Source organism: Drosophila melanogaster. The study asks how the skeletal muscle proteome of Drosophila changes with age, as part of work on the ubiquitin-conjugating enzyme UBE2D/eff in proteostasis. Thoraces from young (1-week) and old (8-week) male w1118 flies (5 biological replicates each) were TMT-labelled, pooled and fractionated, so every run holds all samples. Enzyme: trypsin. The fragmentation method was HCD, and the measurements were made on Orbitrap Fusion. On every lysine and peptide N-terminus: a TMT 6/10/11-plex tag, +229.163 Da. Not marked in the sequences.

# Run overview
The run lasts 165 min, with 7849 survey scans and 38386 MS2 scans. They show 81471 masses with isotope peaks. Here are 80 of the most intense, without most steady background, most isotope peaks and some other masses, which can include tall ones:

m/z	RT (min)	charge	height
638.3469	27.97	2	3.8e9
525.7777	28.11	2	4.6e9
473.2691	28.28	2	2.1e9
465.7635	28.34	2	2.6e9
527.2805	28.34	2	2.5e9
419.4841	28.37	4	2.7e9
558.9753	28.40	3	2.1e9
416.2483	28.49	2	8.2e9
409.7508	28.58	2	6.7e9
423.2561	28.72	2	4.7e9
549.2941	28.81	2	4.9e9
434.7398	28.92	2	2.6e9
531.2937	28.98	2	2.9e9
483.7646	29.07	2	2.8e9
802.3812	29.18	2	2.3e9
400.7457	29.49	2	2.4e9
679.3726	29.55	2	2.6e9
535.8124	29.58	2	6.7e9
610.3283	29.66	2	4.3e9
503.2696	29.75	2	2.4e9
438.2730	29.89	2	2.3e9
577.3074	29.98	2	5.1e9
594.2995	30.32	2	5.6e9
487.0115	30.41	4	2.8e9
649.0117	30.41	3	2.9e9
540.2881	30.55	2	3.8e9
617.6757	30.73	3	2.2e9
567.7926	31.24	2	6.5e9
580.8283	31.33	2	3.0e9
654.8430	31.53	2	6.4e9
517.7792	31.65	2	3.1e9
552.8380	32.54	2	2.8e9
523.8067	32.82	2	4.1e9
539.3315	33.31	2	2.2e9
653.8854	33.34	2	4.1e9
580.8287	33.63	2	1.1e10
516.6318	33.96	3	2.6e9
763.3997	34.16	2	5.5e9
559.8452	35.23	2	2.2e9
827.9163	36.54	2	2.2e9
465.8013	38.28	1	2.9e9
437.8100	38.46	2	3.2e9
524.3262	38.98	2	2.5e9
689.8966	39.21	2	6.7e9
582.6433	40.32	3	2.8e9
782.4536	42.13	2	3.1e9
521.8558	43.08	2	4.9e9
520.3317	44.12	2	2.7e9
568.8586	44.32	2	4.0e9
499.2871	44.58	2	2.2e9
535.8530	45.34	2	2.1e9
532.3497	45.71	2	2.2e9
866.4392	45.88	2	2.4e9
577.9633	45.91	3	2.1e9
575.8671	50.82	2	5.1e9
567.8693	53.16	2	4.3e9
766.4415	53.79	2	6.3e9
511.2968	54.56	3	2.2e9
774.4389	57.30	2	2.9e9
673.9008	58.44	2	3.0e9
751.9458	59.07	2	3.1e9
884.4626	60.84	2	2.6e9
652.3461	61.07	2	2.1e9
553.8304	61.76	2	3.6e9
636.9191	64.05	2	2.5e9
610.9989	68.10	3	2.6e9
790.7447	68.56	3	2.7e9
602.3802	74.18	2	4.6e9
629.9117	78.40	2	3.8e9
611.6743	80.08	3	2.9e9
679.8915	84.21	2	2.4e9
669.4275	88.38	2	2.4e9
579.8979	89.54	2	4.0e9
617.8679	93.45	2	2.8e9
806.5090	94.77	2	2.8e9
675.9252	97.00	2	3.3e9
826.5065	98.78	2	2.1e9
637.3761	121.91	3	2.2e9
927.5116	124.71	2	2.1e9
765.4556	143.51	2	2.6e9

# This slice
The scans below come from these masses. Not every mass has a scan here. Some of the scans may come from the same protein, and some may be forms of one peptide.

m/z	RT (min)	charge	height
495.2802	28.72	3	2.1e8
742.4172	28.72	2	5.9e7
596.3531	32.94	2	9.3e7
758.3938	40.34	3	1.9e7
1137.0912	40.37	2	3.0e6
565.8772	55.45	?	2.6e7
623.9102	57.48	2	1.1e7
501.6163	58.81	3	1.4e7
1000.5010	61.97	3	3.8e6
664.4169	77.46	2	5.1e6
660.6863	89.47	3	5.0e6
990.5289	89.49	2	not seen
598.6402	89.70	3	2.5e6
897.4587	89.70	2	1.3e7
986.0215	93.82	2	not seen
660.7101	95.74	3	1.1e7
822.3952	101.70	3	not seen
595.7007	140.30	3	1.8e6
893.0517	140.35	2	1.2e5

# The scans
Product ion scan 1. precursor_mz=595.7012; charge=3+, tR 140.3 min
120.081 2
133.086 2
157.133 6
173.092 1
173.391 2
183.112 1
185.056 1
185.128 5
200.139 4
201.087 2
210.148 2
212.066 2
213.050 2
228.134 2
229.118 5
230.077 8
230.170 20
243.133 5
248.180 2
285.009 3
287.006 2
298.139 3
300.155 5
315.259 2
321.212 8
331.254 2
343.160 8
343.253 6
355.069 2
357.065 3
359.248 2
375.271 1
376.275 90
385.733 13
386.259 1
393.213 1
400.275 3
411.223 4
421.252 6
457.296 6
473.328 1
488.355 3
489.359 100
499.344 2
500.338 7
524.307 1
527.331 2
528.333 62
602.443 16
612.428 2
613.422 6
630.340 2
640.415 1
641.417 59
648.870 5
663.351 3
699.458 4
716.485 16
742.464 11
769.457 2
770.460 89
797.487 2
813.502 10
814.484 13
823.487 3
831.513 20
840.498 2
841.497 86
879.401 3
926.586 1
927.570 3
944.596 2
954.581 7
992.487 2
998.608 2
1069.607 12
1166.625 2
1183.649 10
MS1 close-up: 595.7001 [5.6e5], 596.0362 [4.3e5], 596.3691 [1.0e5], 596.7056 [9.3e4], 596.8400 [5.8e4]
Fragment matches: 376.275 y1 +K, 489.359 y2 +I, 602.443 y3 +L, 716.485 y4 +N, 831.513 y5 +D, 944.596 y6 +I, 343.253 b1 +L, 400.275 b2 +G, 457.296 b3 +G, 528.333 b4 +A, 641.417 b5 +L, 770.460 b6 +E, 841.497 b7 +A, 954.581 b8 +I, 1069.607 b9 +D, 1183.649 b10 +N, 359.248 y1-NH3, 699.458 y4-NH3, 813.502 y5-H2O, 814.484 y5-NH3, 926.586 y6-H2O, 927.570 y6-NH3, 998.608 y7-NH3, 823.487 b7-H2O, 1166.625 b10-NH3, 315.259 a1, 500.338 a4, 613.422 a5, 742.464 a6, 157.133 internal-AL-CO, 173.092 internal-EA-CO, 185.128 internal-AL, 200.139 internal-NL-CO, 201.087 internal-EA, 228.134 internal-NL, 229.118 internal-ID, 230.077 internal-DN, 243.133 internal-LE, 300.155 internal-AID, 343.160 internal-IDN, 230.170 intact tag
Suggested sequence: LGGALEAIDNLIK
Probability correct: 99%
Lower-ranked matches: none in contention

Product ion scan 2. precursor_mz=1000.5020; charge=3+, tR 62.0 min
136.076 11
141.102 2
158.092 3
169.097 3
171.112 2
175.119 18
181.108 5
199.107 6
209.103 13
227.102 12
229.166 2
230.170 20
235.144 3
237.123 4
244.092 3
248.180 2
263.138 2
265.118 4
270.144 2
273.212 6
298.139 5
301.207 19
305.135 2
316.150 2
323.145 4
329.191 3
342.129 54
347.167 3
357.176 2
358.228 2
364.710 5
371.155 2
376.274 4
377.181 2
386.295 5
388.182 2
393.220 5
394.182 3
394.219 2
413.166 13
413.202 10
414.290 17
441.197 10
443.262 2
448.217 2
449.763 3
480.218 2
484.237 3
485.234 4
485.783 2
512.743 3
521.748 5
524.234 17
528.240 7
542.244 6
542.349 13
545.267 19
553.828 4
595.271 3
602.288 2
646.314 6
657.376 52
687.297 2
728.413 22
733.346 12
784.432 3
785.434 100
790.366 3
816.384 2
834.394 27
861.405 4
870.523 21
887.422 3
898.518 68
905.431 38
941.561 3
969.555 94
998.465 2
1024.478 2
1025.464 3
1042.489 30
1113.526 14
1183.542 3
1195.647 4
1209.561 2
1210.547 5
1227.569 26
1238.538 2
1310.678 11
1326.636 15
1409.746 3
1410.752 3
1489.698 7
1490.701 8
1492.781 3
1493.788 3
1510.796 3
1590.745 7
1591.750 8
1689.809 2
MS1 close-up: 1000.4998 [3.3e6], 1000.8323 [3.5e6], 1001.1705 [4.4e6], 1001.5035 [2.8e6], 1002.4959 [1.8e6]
Fragment matches: 175.119 y1 +R, 347.167 y3 +GD, 448.217 y4 +T, 545.267 y5 +P, 646.314 y6 +T, 733.346 y7 +S, 834.394 y8 +T, 905.431 y9 +A, 1042.489 y10 +H, 521.748 y10^2, 1113.526 y11 +A, 1227.569 y12 +N, 1326.636 y13 +V, 1489.698 y14 +Y, 1590.745 y15 +T, 1689.809 y16 +V, 301.207 b1 +A, 414.290 b2 +I, 542.349 b3 +Q, 657.376 b4 +D, 728.413 b5 +A, 785.434 b6 +G, 898.518 b7 +I, 969.555 b8 +A, 1195.647 b10 +PE, 1310.678 b11 +D, 1409.746 b12 +V, 1510.796 b13 +T, 158.092 y1-NH3, 528.240 y5-NH3, 816.384 y8-H2O, 887.422 y9-H2O, 1024.478 y10-H2O, 1025.464 y10-NH3, 512.743 y10-H2O^2, 1209.561 y12-H2O, 1210.547 y12-NH3, 1492.781 b13-H2O, 273.212 a1, 386.295 a2, 870.523 a7, 941.561 a8, 141.102 internal-AP-CO, 169.097 internal-AP, 171.112 internal-GI, 181.108 internal-AH-CO, 199.107 internal-TP, 209.103 internal-AH, 227.102 internal-PE, 235.144 internal-YV-CO, 237.123 internal-TY-CO, 244.092 internal-QD, 263.138 internal-YV, 265.118 internal-TY, 298.139 internal-APE, 316.150 internal-DVT, 323.145 internal-NAH, 342.129 internal-PED, 357.176 internal-IQD, 371.155 internal-PTGD, 377.181 internal-YVN, 394.182 internal-NAHA, 413.166 internal-APED, 441.197 internal-PEDV, 542.244 internal-PEDVT, 136.076 imm(Y), 230.170 intact tag, 1410.752 b12 isotope, 1490.701 y14 isotope, 1493.788 b13-H2O isotope, 1591.750 y15 isotope
Suggested sequence: AIQDAGIAPEDVTYVNAHATSTPTGDR
Probability correct: 99%
Lower-ranked matches: none in contention

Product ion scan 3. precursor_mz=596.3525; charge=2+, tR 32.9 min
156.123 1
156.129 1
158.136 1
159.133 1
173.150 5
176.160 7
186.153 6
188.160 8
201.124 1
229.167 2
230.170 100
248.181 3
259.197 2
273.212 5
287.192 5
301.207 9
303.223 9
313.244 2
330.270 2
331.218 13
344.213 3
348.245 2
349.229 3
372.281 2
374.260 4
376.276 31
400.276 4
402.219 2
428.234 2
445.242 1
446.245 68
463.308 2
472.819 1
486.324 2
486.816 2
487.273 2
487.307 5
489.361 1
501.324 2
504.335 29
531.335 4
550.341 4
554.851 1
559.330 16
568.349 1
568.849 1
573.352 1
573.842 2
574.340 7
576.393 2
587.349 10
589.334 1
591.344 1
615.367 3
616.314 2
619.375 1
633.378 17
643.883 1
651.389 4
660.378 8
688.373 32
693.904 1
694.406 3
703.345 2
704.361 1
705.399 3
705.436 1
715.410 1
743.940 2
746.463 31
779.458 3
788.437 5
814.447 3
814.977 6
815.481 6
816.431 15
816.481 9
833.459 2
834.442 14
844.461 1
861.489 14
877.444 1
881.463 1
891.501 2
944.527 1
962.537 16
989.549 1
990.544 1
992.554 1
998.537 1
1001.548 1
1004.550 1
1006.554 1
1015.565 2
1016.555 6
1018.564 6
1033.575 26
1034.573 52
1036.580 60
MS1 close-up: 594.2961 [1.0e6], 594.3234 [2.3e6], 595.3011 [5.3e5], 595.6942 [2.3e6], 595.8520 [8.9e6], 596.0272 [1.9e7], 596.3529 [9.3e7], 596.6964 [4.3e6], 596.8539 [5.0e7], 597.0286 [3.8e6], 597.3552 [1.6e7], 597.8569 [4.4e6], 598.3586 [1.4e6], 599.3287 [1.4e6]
Fragment matches: 376.276 y1 +K, 489.361 y2 +L, 576.393 y3 +S, 705.436 y4 +E, 891.501 y6 +GE, 301.207 b1 +A, 487.273 b3 +GE, 616.314 b4 +E, 703.345 b5 +S, 816.431 b6 +L, 344.213 y4-H2O^2, 273.212 a1, 788.437 a6, 587.349 precursor-H2O^2, 230.170 intact tag
Suggested sequence: AGEESLK
Probability correct: 95%
Lower-ranked matches: none in contention

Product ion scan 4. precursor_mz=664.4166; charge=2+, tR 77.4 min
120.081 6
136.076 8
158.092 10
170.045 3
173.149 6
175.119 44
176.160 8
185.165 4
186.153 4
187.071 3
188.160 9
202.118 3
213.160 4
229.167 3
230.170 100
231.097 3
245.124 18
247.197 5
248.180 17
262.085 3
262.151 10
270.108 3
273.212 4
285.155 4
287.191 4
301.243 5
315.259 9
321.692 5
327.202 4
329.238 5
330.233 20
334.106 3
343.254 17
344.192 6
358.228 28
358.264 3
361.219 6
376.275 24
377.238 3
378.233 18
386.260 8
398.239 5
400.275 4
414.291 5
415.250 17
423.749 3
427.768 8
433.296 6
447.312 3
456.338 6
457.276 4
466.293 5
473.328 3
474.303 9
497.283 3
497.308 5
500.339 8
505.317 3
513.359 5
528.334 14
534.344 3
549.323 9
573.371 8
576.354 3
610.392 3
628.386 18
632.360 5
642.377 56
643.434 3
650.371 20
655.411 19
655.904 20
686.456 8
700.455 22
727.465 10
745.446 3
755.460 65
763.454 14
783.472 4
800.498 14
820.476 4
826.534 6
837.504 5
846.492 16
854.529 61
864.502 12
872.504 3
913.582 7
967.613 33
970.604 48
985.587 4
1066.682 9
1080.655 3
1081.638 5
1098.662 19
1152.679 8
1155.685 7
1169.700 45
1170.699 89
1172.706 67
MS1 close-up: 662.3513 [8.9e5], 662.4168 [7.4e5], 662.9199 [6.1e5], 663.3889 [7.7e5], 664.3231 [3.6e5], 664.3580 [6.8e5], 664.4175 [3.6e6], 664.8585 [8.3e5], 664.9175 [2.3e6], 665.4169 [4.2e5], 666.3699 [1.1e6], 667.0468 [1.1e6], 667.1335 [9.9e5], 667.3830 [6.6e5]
Fragment matches: 175.119 y1 +R, 262.151 y2 +S, 361.219 y3 +V, 474.303 y4 +L, 573.371 y5 +V, 287.191 y5^2, 686.456 y6 +L, 800.498 y7 +N, 913.582 y8 +L, 970.604 y9 +G, 358.228 b1 +Q, 415.250 b2 +G, 528.334 b3 +L, 642.377 b4 +N, 755.460 b5 +L, 854.529 b6 +V, 967.613 b7 +L, 1066.682 b8 +V, 158.092 y1-NH3, 245.124 y2-NH3, 344.192 y3-NH3, 457.276 y4-NH3, 783.472 y7-NH3, 837.504 b6-NH3, 330.233 a1, 500.339 a3, 727.465 a5, 826.534 a6, 655.411 precursor-H2O^2, 655.904 precursor-NH3^2, 185.165 internal-LV-CO, 213.160 internal-LV, 285.155 internal-GLN, 327.202 internal-NLV, 398.239 internal-GLNL, 230.170 intact tag
Suggested sequence: QGLNLVLVSR
Probability correct: 99%
Lower-ranked matches: none in contention

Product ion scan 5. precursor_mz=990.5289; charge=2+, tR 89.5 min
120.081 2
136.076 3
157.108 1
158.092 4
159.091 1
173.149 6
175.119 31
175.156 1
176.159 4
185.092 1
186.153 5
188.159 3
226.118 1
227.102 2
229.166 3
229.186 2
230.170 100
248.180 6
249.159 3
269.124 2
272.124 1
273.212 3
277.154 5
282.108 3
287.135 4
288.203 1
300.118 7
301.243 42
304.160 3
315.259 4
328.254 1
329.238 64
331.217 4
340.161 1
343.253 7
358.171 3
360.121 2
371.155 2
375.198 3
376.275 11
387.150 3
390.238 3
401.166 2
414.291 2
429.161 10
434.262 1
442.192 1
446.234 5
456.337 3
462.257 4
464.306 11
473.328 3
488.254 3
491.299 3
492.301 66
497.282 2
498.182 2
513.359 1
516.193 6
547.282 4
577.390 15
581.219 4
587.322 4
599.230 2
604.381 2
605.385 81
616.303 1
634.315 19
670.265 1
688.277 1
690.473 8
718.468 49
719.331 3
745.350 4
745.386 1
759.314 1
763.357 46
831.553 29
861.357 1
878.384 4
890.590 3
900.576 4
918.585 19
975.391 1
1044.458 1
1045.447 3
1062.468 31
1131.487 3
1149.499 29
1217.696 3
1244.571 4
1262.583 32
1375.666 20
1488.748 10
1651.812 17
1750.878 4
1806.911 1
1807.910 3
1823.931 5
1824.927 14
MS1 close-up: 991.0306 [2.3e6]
Fragment matches: 175.119 y1 +R, 304.160 y2 +E, 375.198 y3 +A, 446.234 y4 +A, 547.282 y5 +T, 634.315 y6 +S, 763.357 y7 +E, 878.384 y8 +D, 1062.468 y10 +PS, 1149.499 y11 +S, 1262.583 y12 +L, 1375.666 y13 +I, 1488.748 y14 +L, 1651.812 y15 +Y, 329.238 b1 +V, 492.301 b2 +Y, 605.385 b3 +L, 718.468 b4 +I, 831.553 b5 +L, 918.585 b6 +S, 1217.696 b9 +PSD, 157.108 y1-H2O, 158.092 y1-NH3, 287.135 y2-NH3, 358.171 y3-NH3, 616.303 y6-H2O, 745.350 y7-H2O, 861.357 y8-NH3, 1044.458 y10-H2O, 1045.447 y10-NH3, 1131.487 y11-H2O, 1244.571 y12-H2O, 900.576 b6-H2O, 301.243 a1, 464.306 a2, 577.390 a3, 690.473 a4, 890.590 a6, 185.092 internal-SP, 249.159 internal-YL-CO, 272.124 internal-SPS, 277.154 internal-YL, 282.108 internal-PSD-H2O, 300.118 internal-PSD, 387.150 internal-SPSD, 390.238 internal-YLI, 429.161 internal-PSDE, 516.193 internal-PSDES, 136.076 imm(Y), 230.170 intact tag
Suggested sequence: VYLILSPSDESTAAER
Probability correct: 99%
Lower-ranked matches: none in contention

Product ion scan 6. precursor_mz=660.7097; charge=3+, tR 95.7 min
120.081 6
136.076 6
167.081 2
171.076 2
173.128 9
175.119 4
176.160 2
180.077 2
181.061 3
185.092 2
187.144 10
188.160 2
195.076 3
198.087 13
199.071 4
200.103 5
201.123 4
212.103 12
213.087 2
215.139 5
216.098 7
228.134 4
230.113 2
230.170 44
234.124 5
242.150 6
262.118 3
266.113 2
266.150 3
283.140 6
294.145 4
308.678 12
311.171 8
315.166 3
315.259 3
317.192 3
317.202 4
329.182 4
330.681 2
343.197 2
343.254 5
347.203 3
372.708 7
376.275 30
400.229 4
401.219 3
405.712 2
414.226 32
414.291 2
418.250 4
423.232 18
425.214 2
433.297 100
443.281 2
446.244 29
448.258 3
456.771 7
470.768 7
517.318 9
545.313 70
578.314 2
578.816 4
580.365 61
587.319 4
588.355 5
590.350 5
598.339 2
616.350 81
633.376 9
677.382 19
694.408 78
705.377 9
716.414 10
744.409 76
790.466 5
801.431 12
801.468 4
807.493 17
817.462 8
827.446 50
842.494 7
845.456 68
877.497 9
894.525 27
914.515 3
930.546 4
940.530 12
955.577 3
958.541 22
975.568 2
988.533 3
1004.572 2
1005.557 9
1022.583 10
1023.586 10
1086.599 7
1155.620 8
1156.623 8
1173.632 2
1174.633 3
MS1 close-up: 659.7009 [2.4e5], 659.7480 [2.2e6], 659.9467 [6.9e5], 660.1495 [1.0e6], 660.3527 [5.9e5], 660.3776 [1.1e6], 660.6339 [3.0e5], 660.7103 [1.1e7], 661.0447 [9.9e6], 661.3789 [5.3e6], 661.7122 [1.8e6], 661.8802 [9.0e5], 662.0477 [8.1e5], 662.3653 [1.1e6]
Fragment matches: 376.275 y1 +K, 433.297 y2 +G, 580.365 y3 +F, 694.408 y4 +N, 807.493 y5 +L, 894.525 y6 +S, 1022.583 y7 +Q, 317.202 b1 +S, 446.244 b2 +E, 545.313 b3 +V, 616.350 b4 +A, 744.409 b5 +Q, 845.456 b6 +T, 958.541 b7 +L, 1086.599 b8 +Q, 1173.632 b9 +S, 677.382 y4-NH3, 790.466 y5-NH3, 877.497 y6-NH3, 1004.572 y7-H2O, 1005.557 y7-NH3, 598.339 b4-H2O, 827.446 b6-H2O, 940.530 b7-H2O, 1155.620 b9-H2O, 418.250 a2, 517.318 a3, 588.355 a4, 716.414 a5, 817.462 a6, 930.546 a7, 173.128 internal-SL-CO, 187.144 internal-TL-CO, 198.087 internal-QS-H2O, 200.103 internal-AQ, 201.123 internal-SL, 212.103 internal-QT-H2O, 215.139 internal-TL, 216.098 internal-QS, 228.134 internal-LN, 230.113 internal-QT, 234.124 internal-NF-CO, 242.150 internal-LQ, 262.118 internal-NF, 311.171 internal-LQS-H2O, 315.166 internal-SLN, 329.182 internal-LQS, 343.197 internal-QTL, 120.081 imm(F), 230.170 intact tag, 1023.586 y7 isotope, 1156.623 b9-H2O isotope, 1174.633 b9 isotope
Suggested sequence: SEVAQTLQSLNFGK
Probability correct: 99%
Lower-ranked matches: none in contention

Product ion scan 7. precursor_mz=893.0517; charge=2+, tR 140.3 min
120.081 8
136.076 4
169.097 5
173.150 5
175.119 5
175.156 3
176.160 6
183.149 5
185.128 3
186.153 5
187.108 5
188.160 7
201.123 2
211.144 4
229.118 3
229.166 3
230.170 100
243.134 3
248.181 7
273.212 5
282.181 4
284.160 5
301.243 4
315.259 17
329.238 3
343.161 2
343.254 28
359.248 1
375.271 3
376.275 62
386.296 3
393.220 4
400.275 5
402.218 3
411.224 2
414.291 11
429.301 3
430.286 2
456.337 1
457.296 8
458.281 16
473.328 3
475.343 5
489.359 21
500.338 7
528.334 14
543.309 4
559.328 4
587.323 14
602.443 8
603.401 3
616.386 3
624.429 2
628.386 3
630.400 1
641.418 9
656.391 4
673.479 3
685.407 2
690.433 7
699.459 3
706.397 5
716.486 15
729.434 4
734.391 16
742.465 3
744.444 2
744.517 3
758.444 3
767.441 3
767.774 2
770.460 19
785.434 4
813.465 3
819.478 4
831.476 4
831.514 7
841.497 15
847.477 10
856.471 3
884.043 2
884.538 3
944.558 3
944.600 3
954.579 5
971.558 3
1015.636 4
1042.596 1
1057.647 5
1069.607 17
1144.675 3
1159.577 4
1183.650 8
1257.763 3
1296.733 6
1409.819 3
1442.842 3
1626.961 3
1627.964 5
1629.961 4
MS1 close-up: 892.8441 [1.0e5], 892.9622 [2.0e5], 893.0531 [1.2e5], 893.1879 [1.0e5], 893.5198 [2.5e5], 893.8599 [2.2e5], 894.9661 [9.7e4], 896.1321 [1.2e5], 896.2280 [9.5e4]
The same neutral mass as scan 1, at another charge and at about the same time. Recurring here: that scan's b9, b10, y1, y2, y3, y4, y5 and y6.
Fragment matches: 376.275 y1 +K, 489.359 y2 +I, 602.443 y3 +L, 716.486 y4 +N, 831.514 y5 +D, 944.600 y6 +I, 1015.636 y7 +A, 1144.675 y8 +E, 1257.763 y9 +L, 1442.842 y12 +GGA, 343.254 b1 +L, 400.275 b2 +G, 457.296 b3 +G, 528.334 b4 +A, 641.418 b5 +L, 770.460 b6 +E, 841.497 b7 +A, 954.579 b8 +I, 1069.607 b9 +D, 1183.650 b10 +N, 1296.733 b11 +L, 1409.819 b12 +I, 359.248 y1-NH3, 699.459 y4-NH3, 656.391 y10-NH3^2, 315.259 a1, 429.301 a3, 500.338 a4, 742.465 a6, 884.043 precursor-H2O^2, 884.538 precursor-NH3^2, 185.128 internal-AL, 201.123 internal-ID-CO, 229.118 internal-ID, 243.134 internal-LE, 343.161 internal-IDN, 230.170 intact tag
Suggested sequence: LGGALEAIDNLIK
Probability correct: 99%
Lower-ranked matches: none in contention

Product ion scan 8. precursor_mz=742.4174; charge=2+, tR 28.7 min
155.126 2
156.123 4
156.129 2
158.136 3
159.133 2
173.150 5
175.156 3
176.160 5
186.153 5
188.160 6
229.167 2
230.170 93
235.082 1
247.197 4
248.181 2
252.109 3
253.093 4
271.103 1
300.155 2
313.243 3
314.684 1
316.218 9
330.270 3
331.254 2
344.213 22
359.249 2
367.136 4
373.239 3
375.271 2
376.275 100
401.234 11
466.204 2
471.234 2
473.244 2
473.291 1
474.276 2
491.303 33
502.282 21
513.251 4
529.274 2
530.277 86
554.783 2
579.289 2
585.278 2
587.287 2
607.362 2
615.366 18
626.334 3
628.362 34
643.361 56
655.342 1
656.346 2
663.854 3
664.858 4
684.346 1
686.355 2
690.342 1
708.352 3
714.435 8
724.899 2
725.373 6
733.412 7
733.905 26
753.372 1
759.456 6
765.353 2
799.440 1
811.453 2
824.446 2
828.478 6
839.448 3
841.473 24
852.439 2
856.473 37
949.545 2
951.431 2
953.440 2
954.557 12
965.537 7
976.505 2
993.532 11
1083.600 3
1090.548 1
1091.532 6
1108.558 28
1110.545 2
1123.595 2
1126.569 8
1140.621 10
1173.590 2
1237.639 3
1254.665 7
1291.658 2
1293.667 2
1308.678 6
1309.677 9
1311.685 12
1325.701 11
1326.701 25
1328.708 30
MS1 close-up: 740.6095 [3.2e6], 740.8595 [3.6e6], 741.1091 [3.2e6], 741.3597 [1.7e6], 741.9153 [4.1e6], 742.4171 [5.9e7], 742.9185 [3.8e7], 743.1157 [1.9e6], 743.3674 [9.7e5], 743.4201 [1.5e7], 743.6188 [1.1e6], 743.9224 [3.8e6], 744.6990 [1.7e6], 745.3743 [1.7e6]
Fragment matches: 376.275 y1 +K, 491.303 y2 +D, 628.362 y3 +H, 841.473 y5 +VN, 954.557 y6 +I, 1083.600 y7 +E, 1140.621 y8 +G, 344.213 b1 +N, 401.234 b2 +G, 530.277 b3 +E, 643.361 b4 +I, 856.473 b6 +VN, 993.532 b7 +H, 1108.558 b8 +D, 554.783 b8^2, 359.249 y1-NH3, 473.291 y2-H2O, 474.276 y2-NH3, 725.373 y4-NH3, 824.446 y5-NH3, 1123.595 y8-NH3, 513.251 b3-NH3, 626.334 b4-NH3, 839.448 b6-NH3, 976.505 b7-NH3, 1090.548 b8-H2O, 1091.532 b8-NH3, 316.218 a1, 373.239 a2, 502.282 a3, 615.366 a4, 828.478 a6, 965.537 a7, 733.412 precursor-H2O^2, 733.905 precursor-NH3^2, 252.109 internal-NH, 253.093 internal-HD, 300.155 internal-GEI, 367.136 internal-NHD, 466.204 internal-VNHD, 230.170 intact tag
Suggested sequence: NGEIVNHDK
Probability correct: 99%
Lower-ranked matches: none in contention

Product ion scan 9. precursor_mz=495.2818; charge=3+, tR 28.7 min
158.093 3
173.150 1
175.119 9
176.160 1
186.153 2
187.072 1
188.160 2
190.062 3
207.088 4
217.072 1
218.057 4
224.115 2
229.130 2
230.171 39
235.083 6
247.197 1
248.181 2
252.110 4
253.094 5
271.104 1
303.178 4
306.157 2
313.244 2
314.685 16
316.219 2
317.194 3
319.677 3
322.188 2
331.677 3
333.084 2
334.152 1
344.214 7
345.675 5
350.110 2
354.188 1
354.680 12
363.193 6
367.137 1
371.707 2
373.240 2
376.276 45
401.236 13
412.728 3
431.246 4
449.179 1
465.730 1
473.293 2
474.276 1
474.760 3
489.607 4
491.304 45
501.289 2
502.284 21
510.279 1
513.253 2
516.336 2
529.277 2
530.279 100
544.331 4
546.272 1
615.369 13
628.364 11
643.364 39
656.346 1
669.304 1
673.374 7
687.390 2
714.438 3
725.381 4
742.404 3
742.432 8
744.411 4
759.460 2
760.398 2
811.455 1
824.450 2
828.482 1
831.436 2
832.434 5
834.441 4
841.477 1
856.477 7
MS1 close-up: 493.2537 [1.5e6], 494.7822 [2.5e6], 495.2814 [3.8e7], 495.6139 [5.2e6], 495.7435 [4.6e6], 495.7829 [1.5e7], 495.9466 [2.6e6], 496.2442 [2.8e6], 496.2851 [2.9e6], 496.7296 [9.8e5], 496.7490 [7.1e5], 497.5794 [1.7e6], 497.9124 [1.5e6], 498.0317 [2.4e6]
The same neutral mass as scan 8, in a different charge state and at about the same time. Shared peaks include scan 8's b2, b3, b4, b6, y1, y2, y3 and y5.
Fragment matches: 376.276 y1 +K, 491.304 y2 +D, 628.364 y3 +H, 314.685 y3^2, 742.404 y4 +N, 371.707 y4^2, 841.477 y5 +V, 344.214 b1 +N, 401.236 b2 +G, 530.279 b3 +E, 643.364 b4 +I, 742.432 b5 +V, 856.477 b6 +N, 473.293 y2-H2O, 474.276 y2-NH3, 725.381 y4-NH3, 363.193 y4-NH3^2, 824.450 y5-NH3, 412.728 y5-NH3^2, 513.253 b3-NH3, 546.272 b8-NH3^2, 316.219 a1, 373.240 a2, 502.284 a3, 615.369 a4, 714.438 a5, 828.482 a6, 489.607 precursor-NH3^3, 187.072 internal-GE, 224.115 internal-NH-CO, 252.110 internal-NH, 253.094 internal-HD, 367.137 internal-NHD, 230.171 intact tag
Suggested sequence: NGEIVNHDK
Probability correct: 99%
Lower-ranked matches: none in contention

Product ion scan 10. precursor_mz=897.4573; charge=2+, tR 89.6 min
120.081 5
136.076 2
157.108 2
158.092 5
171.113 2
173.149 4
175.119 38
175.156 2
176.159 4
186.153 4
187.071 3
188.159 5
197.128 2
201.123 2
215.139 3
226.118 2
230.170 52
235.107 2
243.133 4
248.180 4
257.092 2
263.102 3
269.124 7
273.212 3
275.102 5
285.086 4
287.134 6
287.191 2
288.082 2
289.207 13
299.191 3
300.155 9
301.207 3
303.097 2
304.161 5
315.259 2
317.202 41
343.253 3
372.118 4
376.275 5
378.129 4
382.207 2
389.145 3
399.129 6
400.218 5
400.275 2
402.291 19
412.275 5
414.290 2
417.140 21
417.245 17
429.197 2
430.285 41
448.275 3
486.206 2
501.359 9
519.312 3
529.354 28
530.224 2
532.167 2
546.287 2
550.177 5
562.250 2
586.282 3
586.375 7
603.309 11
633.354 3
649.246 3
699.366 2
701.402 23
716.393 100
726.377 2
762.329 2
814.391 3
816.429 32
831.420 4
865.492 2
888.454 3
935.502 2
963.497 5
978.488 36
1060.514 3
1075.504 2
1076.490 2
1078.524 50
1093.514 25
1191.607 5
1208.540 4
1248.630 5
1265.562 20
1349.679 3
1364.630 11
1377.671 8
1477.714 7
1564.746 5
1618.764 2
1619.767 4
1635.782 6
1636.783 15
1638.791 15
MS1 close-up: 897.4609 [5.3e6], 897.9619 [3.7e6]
Fragment matches: 175.119 y1 +R, 304.161 y2 +E, 417.245 y3 +I, 546.287 y4 +E, 603.309 y5 +G, 716.393 y6 +I, 831.420 y7 +D, 978.488 y8 +F, 1093.514 y9 +D, 1208.540 y10 +D, 1265.562 y11 +G, 1364.630 y12 +V, 1477.714 y13 +L, 317.202 b1 +S, 430.285 b2 +L, 529.354 b3 +V, 586.375 b4 +G, 701.402 b5 +D, 816.429 b6 +D, 963.497 b7 +F, 1078.524 b8 +D, 1191.607 b9 +I, 1248.630 b10 +G, 1377.671 b11 +E, 157.108 y1-H2O, 158.092 y1-NH3, 287.134 y2-NH3, 400.218 y3-NH3, 586.282 y5-NH3, 699.366 y6-NH3, 814.391 y7-NH3, 1075.504 y9-H2O, 1076.490 y9-NH3, 412.275 b2-H2O, 1060.514 b8-H2O, 289.207 a1, 402.291 a2, 501.359 a3, 935.502 a7, 1349.679 a11, 888.454 precursor-H2O^2, 171.113 internal-IG, 187.071 internal-GE, 215.139 internal-EI-CO, 235.107 internal-DF-CO, 243.133 internal-EI, 263.102 internal-DF, 288.082 internal-GDD, 300.155 internal-IGE, 378.129 internal-DDF, 429.197 internal-GEIE, 120.081 imm(F), 230.170 intact tag
Suggested sequence: SLVGDDFDIGEIER
Probability correct: 99%
Lower-ranked matches: none in contention

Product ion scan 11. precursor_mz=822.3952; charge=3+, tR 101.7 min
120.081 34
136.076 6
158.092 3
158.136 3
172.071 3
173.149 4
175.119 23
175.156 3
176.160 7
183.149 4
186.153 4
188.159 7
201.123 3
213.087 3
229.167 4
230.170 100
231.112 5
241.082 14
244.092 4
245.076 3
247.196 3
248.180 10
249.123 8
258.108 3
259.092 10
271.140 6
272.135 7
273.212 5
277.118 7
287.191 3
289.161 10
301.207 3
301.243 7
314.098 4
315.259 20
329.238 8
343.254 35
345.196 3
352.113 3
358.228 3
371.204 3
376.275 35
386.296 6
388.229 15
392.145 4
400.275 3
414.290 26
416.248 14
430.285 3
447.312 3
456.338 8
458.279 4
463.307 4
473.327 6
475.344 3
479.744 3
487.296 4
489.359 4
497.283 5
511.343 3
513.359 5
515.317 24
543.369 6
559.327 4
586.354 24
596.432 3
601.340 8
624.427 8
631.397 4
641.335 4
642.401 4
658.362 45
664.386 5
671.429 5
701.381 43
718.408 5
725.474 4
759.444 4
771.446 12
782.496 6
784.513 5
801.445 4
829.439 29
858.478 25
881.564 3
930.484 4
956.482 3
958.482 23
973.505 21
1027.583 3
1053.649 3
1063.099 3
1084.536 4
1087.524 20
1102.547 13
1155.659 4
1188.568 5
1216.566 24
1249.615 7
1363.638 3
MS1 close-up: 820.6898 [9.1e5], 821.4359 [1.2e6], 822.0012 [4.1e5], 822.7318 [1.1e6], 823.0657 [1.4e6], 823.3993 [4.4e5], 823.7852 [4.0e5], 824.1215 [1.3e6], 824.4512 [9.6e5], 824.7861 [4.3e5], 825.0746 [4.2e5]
Fragment matches: 175.119 y1 +R, 289.161 y2 +N, 388.229 y3 +V, 487.296 y4 +V, 601.340 y5 +N, 658.362 y6 +G, 771.446 y7 +L, 858.478 y8 +S, 973.505 y9 +D, 1102.547 y10 +E, 1249.615 y11 +F, 416.248 b1 +W, 515.317 b2 +V, 586.354 b3 +A, 701.381 b4 +D, 829.439 b5 +Q, 958.482 b6 +E, 1087.524 b7 +E, 1216.566 b8 +E, 1363.638 b9 +F, 158.092 y1-NH3, 272.135 y2-NH3, 371.204 y3-NH3, 641.335 y6-NH3, 956.482 y9-NH3, 1084.536 y10-H2O, 801.445 a5, 930.484 a6, 1188.568 a8, 172.071 internal-GN, 201.123 internal-SL, 241.082 internal-EE-H2O, 244.092 internal-DQ, 245.076 internal-ED, 249.123 internal-EF-CO, 258.108 internal-QE, 259.092 internal-EE, 271.140 internal-GNV, 277.118 internal-EF, 392.145 internal-FED, 120.081 imm(F), 230.170 intact tag
Suggested sequence: WVADQEEEFEDSLGNVVNR
Probability correct: 99%
Lower-ranked matches: none in contention

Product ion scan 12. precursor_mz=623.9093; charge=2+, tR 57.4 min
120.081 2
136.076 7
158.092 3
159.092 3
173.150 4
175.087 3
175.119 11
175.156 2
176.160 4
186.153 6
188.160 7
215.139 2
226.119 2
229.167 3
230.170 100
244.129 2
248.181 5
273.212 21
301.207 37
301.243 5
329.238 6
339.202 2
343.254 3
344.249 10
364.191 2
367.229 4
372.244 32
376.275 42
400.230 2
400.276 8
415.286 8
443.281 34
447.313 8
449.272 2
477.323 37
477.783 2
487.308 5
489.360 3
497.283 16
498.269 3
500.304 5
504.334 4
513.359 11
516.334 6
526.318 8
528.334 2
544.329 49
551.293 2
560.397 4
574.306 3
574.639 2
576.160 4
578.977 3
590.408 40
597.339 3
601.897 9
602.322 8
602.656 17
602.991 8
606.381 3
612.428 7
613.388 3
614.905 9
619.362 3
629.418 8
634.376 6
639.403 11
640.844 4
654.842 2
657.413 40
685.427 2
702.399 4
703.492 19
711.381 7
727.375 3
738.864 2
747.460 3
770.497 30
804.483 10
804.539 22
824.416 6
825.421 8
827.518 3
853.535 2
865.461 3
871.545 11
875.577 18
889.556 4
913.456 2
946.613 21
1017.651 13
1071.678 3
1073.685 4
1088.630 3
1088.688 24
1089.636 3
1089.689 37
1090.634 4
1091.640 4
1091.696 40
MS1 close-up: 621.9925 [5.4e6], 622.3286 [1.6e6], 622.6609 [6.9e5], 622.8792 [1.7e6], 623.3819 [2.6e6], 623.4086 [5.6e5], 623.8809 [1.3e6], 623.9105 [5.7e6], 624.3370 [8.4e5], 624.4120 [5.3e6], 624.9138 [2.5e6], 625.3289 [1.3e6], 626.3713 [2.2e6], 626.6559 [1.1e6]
Fragment matches: 376.275 y1 +K, 477.323 y2 +T, 590.408 y3 +L, 703.492 y4 +I, 804.539 y5 +T, 875.577 y6 +A, 946.613 y7 +A, 301.207 b1 +A, 372.244 b2 +A, 443.281 b3 +A, 544.329 b4 +T, 657.413 b5 +I, 770.497 b6 +L, 871.545 b7 +T, 526.318 b4-H2O, 639.403 b5-H2O, 853.535 b7-H2O, 273.212 a1, 344.249 a2, 415.286 a3, 516.334 a4, 629.418 a5, 614.905 precursor-H2O^2, 215.139 internal-TI, 226.119 internal-AAT-H2O, 244.129 internal-AAT, 230.170 intact tag
Suggested sequence: AAATILTK
Probability correct: 99%
Lower-ranked matches: none in contention
Probably co-isolated: SIGFIGHYM[+15.9949]DQK/3 at m/z 624.00, with 487.308 b3, 504.334 y2, 619.362 y3, 634.376 b4, 747.460 b5, 804.483 b6

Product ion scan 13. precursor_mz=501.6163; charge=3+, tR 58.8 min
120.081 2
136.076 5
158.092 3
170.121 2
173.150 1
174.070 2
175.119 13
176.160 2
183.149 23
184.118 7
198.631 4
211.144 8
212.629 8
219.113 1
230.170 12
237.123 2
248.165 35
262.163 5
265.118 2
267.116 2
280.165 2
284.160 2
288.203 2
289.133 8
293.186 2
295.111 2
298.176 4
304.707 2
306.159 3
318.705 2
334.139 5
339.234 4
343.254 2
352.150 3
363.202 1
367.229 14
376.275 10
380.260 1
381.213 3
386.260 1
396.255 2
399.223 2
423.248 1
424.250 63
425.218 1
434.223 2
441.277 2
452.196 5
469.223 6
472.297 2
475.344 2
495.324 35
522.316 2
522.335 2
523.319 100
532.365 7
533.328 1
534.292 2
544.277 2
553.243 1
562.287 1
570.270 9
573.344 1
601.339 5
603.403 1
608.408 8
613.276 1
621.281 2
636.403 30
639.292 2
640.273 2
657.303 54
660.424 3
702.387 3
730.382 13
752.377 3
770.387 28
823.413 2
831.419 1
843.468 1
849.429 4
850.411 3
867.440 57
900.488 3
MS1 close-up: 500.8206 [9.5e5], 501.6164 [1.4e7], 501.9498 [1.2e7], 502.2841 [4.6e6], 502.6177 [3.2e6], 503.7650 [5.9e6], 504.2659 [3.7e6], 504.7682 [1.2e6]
Fragment matches: 175.119 y1 +R, 306.159 y2 +M, 469.223 y3 +Y, 570.270 y4 +T, 657.303 y5 +S, 770.387 y6 +L, 867.440 y7 +P, 434.223 y7^2, 367.229 b1 +H, 184.118 b1^2, 424.250 b2 +G, 212.629 b2^2, 523.319 b3 +V, 262.163 b3^2, 636.403 b4 +I, 318.705 b4^2, 158.092 y1-NH3, 289.133 y2-NH3, 452.196 y3-NH3, 553.243 y4-NH3, 639.292 y5-H2O, 640.273 y5-NH3, 752.377 y6-H2O, 849.429 y7-H2O, 850.411 y7-NH3, 425.218 y7-H2O^2, 339.234 a1, 396.255 a2, 495.324 a3, 608.408 a4, 183.149 internal-IP-CO, 211.144 internal-IP, 237.123 internal-TY-CO, 265.118 internal-TY, 267.116 internal-YM-CO, 280.165 internal-PLS-H2O, 295.111 internal-YM, 298.176 internal-PLS, 334.139 internal-STY-H2O, 352.150 internal-STY, 399.223 internal-PLST, 562.287 internal-PLSTY, 136.076 imm(Y), 230.170 intact tag
Suggested sequence: HGVIPLSTYMR
Probability correct: 99%
Lower-ranked matches: none in contention
Probably co-isolated: IEEEIGAGVK/3 at m/z 501.63, with 376.275 y1, 472.297 b2, 475.344 y2, 532.365 y3, 601.339 b3, 603.403 y4, 660.424 y5, 730.382 b4, 843.468 b5, 900.488 b6

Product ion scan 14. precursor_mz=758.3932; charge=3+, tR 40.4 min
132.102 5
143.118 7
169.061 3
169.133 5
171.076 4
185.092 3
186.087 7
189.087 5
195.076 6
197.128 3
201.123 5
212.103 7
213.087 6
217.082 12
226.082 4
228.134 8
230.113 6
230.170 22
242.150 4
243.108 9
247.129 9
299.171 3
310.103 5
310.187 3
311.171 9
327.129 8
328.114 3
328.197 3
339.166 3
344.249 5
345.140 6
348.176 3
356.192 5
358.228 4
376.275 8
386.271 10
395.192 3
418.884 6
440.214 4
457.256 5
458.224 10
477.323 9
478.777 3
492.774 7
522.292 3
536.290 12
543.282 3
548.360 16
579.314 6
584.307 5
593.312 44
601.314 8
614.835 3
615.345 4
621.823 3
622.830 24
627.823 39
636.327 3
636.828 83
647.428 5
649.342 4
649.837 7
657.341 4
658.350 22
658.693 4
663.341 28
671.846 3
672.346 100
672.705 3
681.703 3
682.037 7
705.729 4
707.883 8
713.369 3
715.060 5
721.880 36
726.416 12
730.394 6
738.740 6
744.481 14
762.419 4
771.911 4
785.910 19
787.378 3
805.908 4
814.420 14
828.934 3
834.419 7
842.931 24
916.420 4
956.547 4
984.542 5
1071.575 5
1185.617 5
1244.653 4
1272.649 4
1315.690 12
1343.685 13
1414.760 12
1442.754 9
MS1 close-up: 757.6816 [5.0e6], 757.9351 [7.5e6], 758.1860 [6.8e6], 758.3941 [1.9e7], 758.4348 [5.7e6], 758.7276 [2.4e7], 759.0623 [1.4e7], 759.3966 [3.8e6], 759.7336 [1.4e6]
Fragment matches: 132.102 y1 +I, 247.129 y2 +D, 348.176 y3 +T, 386.271 b1 +R, 457.256 b6^2, 984.542 b7 +A, 492.774 b7^2, 1071.575 b8 +S, 536.290 b8^2, 1185.617 b9 +N, 593.312 b9^2, 1272.649 b10 +S, 636.828 b10^2, 1343.685 b11 +A, 672.346 b11^2, 1442.754 b12 +V, 721.880 b12^2, 785.910 b13^2 +Q, 814.420 b14^2 +G, 842.931 b15^2 +G, 458.224 y4-H2O, 584.307 b9-H2O^2, 627.823 b10-H2O^2, 663.341 b11-H2O^2, 713.369 b12-NH3^2, 805.908 b14-NH3^2, 834.419 b15-NH3^2, 956.547 a7, 1244.653 a10, 1315.690 a11, 1414.760 a12, 186.087 internal-QG, 189.087 internal-TD-CO, 212.103 internal-QT-H2O, 217.082 internal-TD, 228.134 internal-VQ, 230.113 internal-QT, 242.150 internal-IQ, 243.108 internal-QGG, 299.171 internal-AVQ, 327.129 internal-QTD-H2O, 345.140 internal-QTD, 356.192 internal-AVQG, 230.170 intact tag
Suggested sequence: RPQQSSASNSAVQGGIQTDI
Probability correct: 99%
Lower-ranked matches: none in contention

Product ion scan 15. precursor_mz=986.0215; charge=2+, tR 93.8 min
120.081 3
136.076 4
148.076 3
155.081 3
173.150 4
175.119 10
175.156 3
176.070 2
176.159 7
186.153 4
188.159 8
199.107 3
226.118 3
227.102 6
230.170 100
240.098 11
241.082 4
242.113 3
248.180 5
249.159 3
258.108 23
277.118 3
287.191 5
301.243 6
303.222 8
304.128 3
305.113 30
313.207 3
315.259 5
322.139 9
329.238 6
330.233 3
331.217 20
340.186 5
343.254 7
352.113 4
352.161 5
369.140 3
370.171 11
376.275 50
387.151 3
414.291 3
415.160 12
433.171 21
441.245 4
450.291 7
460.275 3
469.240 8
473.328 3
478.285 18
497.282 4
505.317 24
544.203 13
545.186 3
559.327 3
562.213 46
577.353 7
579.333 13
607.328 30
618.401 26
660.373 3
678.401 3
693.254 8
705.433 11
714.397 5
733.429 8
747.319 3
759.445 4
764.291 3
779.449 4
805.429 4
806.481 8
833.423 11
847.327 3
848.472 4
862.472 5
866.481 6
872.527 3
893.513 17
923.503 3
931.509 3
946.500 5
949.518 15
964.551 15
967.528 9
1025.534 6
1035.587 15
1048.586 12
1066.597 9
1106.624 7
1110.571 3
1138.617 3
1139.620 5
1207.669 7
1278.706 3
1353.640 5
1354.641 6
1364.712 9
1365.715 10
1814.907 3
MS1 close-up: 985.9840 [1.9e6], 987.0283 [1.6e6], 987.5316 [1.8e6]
Fragment matches: 376.275 y1 +K, 505.317 y2 +E, 618.401 y3 +L, 733.429 y4 +D, 862.472 y5 +E, 1025.534 y6 +Y, 1138.617 y7 +L, 1364.712 y9 +PE, 331.217 b1 +T, 478.285 b2 +F, 607.328 b3 +E, 833.423 b5 +PE, 946.500 b6 +L, 1353.640 b9 +YED, 460.275 b2-H2O, 303.222 a1, 450.291 a2, 579.333 a3, 805.429 a5, 340.186 internal-PEL, 747.319 internal-PELYED, 120.081 imm(F), 136.076 imm(Y), 230.170 intact tag, 1354.641 b9 isotope, 1365.715 y9 isotope
Suggested sequence: TFEPELYEDLEK
Probability correct: 99%
Lower-ranked matches: none in contention

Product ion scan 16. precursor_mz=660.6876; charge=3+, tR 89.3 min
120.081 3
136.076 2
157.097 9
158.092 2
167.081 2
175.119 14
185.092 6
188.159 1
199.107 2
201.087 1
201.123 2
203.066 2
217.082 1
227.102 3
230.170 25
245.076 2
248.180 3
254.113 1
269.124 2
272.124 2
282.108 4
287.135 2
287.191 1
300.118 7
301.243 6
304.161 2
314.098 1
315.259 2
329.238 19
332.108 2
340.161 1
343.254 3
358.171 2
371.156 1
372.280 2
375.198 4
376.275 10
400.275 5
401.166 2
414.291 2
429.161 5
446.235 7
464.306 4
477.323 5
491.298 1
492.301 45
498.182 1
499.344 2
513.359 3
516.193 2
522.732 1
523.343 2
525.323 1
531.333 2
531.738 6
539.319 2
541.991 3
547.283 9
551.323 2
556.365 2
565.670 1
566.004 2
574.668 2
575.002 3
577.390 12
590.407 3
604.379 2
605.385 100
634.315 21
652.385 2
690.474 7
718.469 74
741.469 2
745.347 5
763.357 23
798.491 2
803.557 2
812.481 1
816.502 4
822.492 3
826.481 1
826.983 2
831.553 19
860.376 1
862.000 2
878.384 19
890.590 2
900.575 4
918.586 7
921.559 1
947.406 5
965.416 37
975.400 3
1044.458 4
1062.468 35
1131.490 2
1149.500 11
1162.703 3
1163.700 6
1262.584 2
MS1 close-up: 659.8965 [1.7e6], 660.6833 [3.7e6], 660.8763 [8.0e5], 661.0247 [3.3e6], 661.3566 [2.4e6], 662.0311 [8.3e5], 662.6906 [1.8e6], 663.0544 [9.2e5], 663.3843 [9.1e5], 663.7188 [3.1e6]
The same neutral mass as scan 5, in a different charge state and at about the same time. Shared peaks include scan 5's y4, y5, y6, y7, y8, y10, y11 and y12.
Fragment matches: 175.119 y1 +R, 304.161 y2 +E, 375.198 y3 +A, 446.235 y4 +A, 547.283 y5 +T, 634.315 y6 +S, 763.357 y7 +E, 878.384 y8 +D, 965.416 y9 +S, 1062.468 y10 +P, 531.738 y10^2, 1149.500 y11 +S, 1262.584 y12 +L, 329.238 b1 +V, 492.301 b2 +Y, 605.385 b3 +L, 718.469 b4 +I, 831.553 b5 +L, 918.586 b6 +S, 158.092 y1-NH3, 287.135 y2-NH3, 358.171 y3-NH3, 745.347 y7-H2O, 860.376 y8-H2O, 947.406 y9-H2O, 1044.458 y10-H2O, 522.732 y10-H2O^2, 1131.490 y11-H2O, 900.575 b6-H2O, 301.243 a1, 464.306 a2, 577.390 a3, 690.474 a4, 803.557 a5, 890.590 a6, 157.097 internal-SP-CO, 167.081 internal-SP-H2O, 185.092 internal-SP, 201.087 internal-AE, 201.123 internal-LS, 203.066 internal-SD, 217.082 internal-ES, 245.076 internal-DE, 254.113 internal-SPS-H2O, 272.124 internal-SPS, 282.108 internal-PSD-H2O, 300.118 internal-PSD, 314.098 internal-SDE-H2O, 332.108 internal-SDE, 429.161 internal-PSDE, 516.193 internal-PSDES, 136.076 imm(Y), 230.170 intact tag
Suggested sequence: VYLILSPSDESTAAER
Probability correct: 99%
Lower-ranked matches: none in contention

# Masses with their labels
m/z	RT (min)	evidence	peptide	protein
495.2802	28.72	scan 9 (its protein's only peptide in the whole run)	NGEIVNHDK	CRMP (rests on one peptide)
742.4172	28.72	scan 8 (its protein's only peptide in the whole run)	NGEIVNHDK	CRMP (rests on one peptide)
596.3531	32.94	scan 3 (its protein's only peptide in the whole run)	AGEESLK	Uncharacterized protein, isoform A (Q9XZ28) (rests on one peptide)
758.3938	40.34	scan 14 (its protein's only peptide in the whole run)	RPQQSSASNSAVQGGIQTDI	kune (rests on one peptide)
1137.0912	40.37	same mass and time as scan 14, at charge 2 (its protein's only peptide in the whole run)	RPQQSSASNSAVQGGIQTDI	kune (rests on one peptide)
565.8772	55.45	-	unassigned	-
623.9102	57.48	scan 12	AAATILTK	ldd
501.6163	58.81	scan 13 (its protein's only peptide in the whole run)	HGVIPLSTYMR	RpL21 (rests on one peptide)
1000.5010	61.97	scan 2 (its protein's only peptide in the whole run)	AIQDAGIAPEDVTYVNAHATSTPTGDR	beta-ketoacyl-[acyl-carrier-protein] synthase I (Q8IGI4) (rests on one peptide)
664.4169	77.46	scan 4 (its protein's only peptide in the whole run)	QGLNLVLVSR	RE06583p (Q8SX47) (rests on one peptide)
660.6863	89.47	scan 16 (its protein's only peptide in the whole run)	VYLILSPSDESTAAER	Alpha-mannosidase (T2GG67) (rests on one peptide)
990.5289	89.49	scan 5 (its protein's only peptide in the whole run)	VYLILSPSDESTAAER	Alpha-mannosidase (T2GG67) (rests on one peptide)
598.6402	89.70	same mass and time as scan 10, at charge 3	SLVGDDFDIGEIER	ldd
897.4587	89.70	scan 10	SLVGDDFDIGEIER	ldd
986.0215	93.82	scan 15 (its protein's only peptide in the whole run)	TFEPELYEDLEK	Sfxn2 (rests on one peptide)
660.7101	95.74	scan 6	SEVAQTLQSLNFGK	ldd
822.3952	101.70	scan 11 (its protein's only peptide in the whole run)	WVADQEEEFEDSLGNVVNR	noi (rests on one peptide)
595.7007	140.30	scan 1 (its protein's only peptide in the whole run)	LGGALEAIDNLIK	March5 (rests on one peptide)
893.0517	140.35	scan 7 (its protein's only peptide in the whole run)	LGGALEAIDNLIK	March5 (rests on one peptide)

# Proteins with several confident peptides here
- Scans 6, 10 and 12: 3 peptides of Lipid droplet defective, isoform E (ldd, X2JG15). These scans cover residues 303-310, 335-348 and 962-975 of its 1998 residues.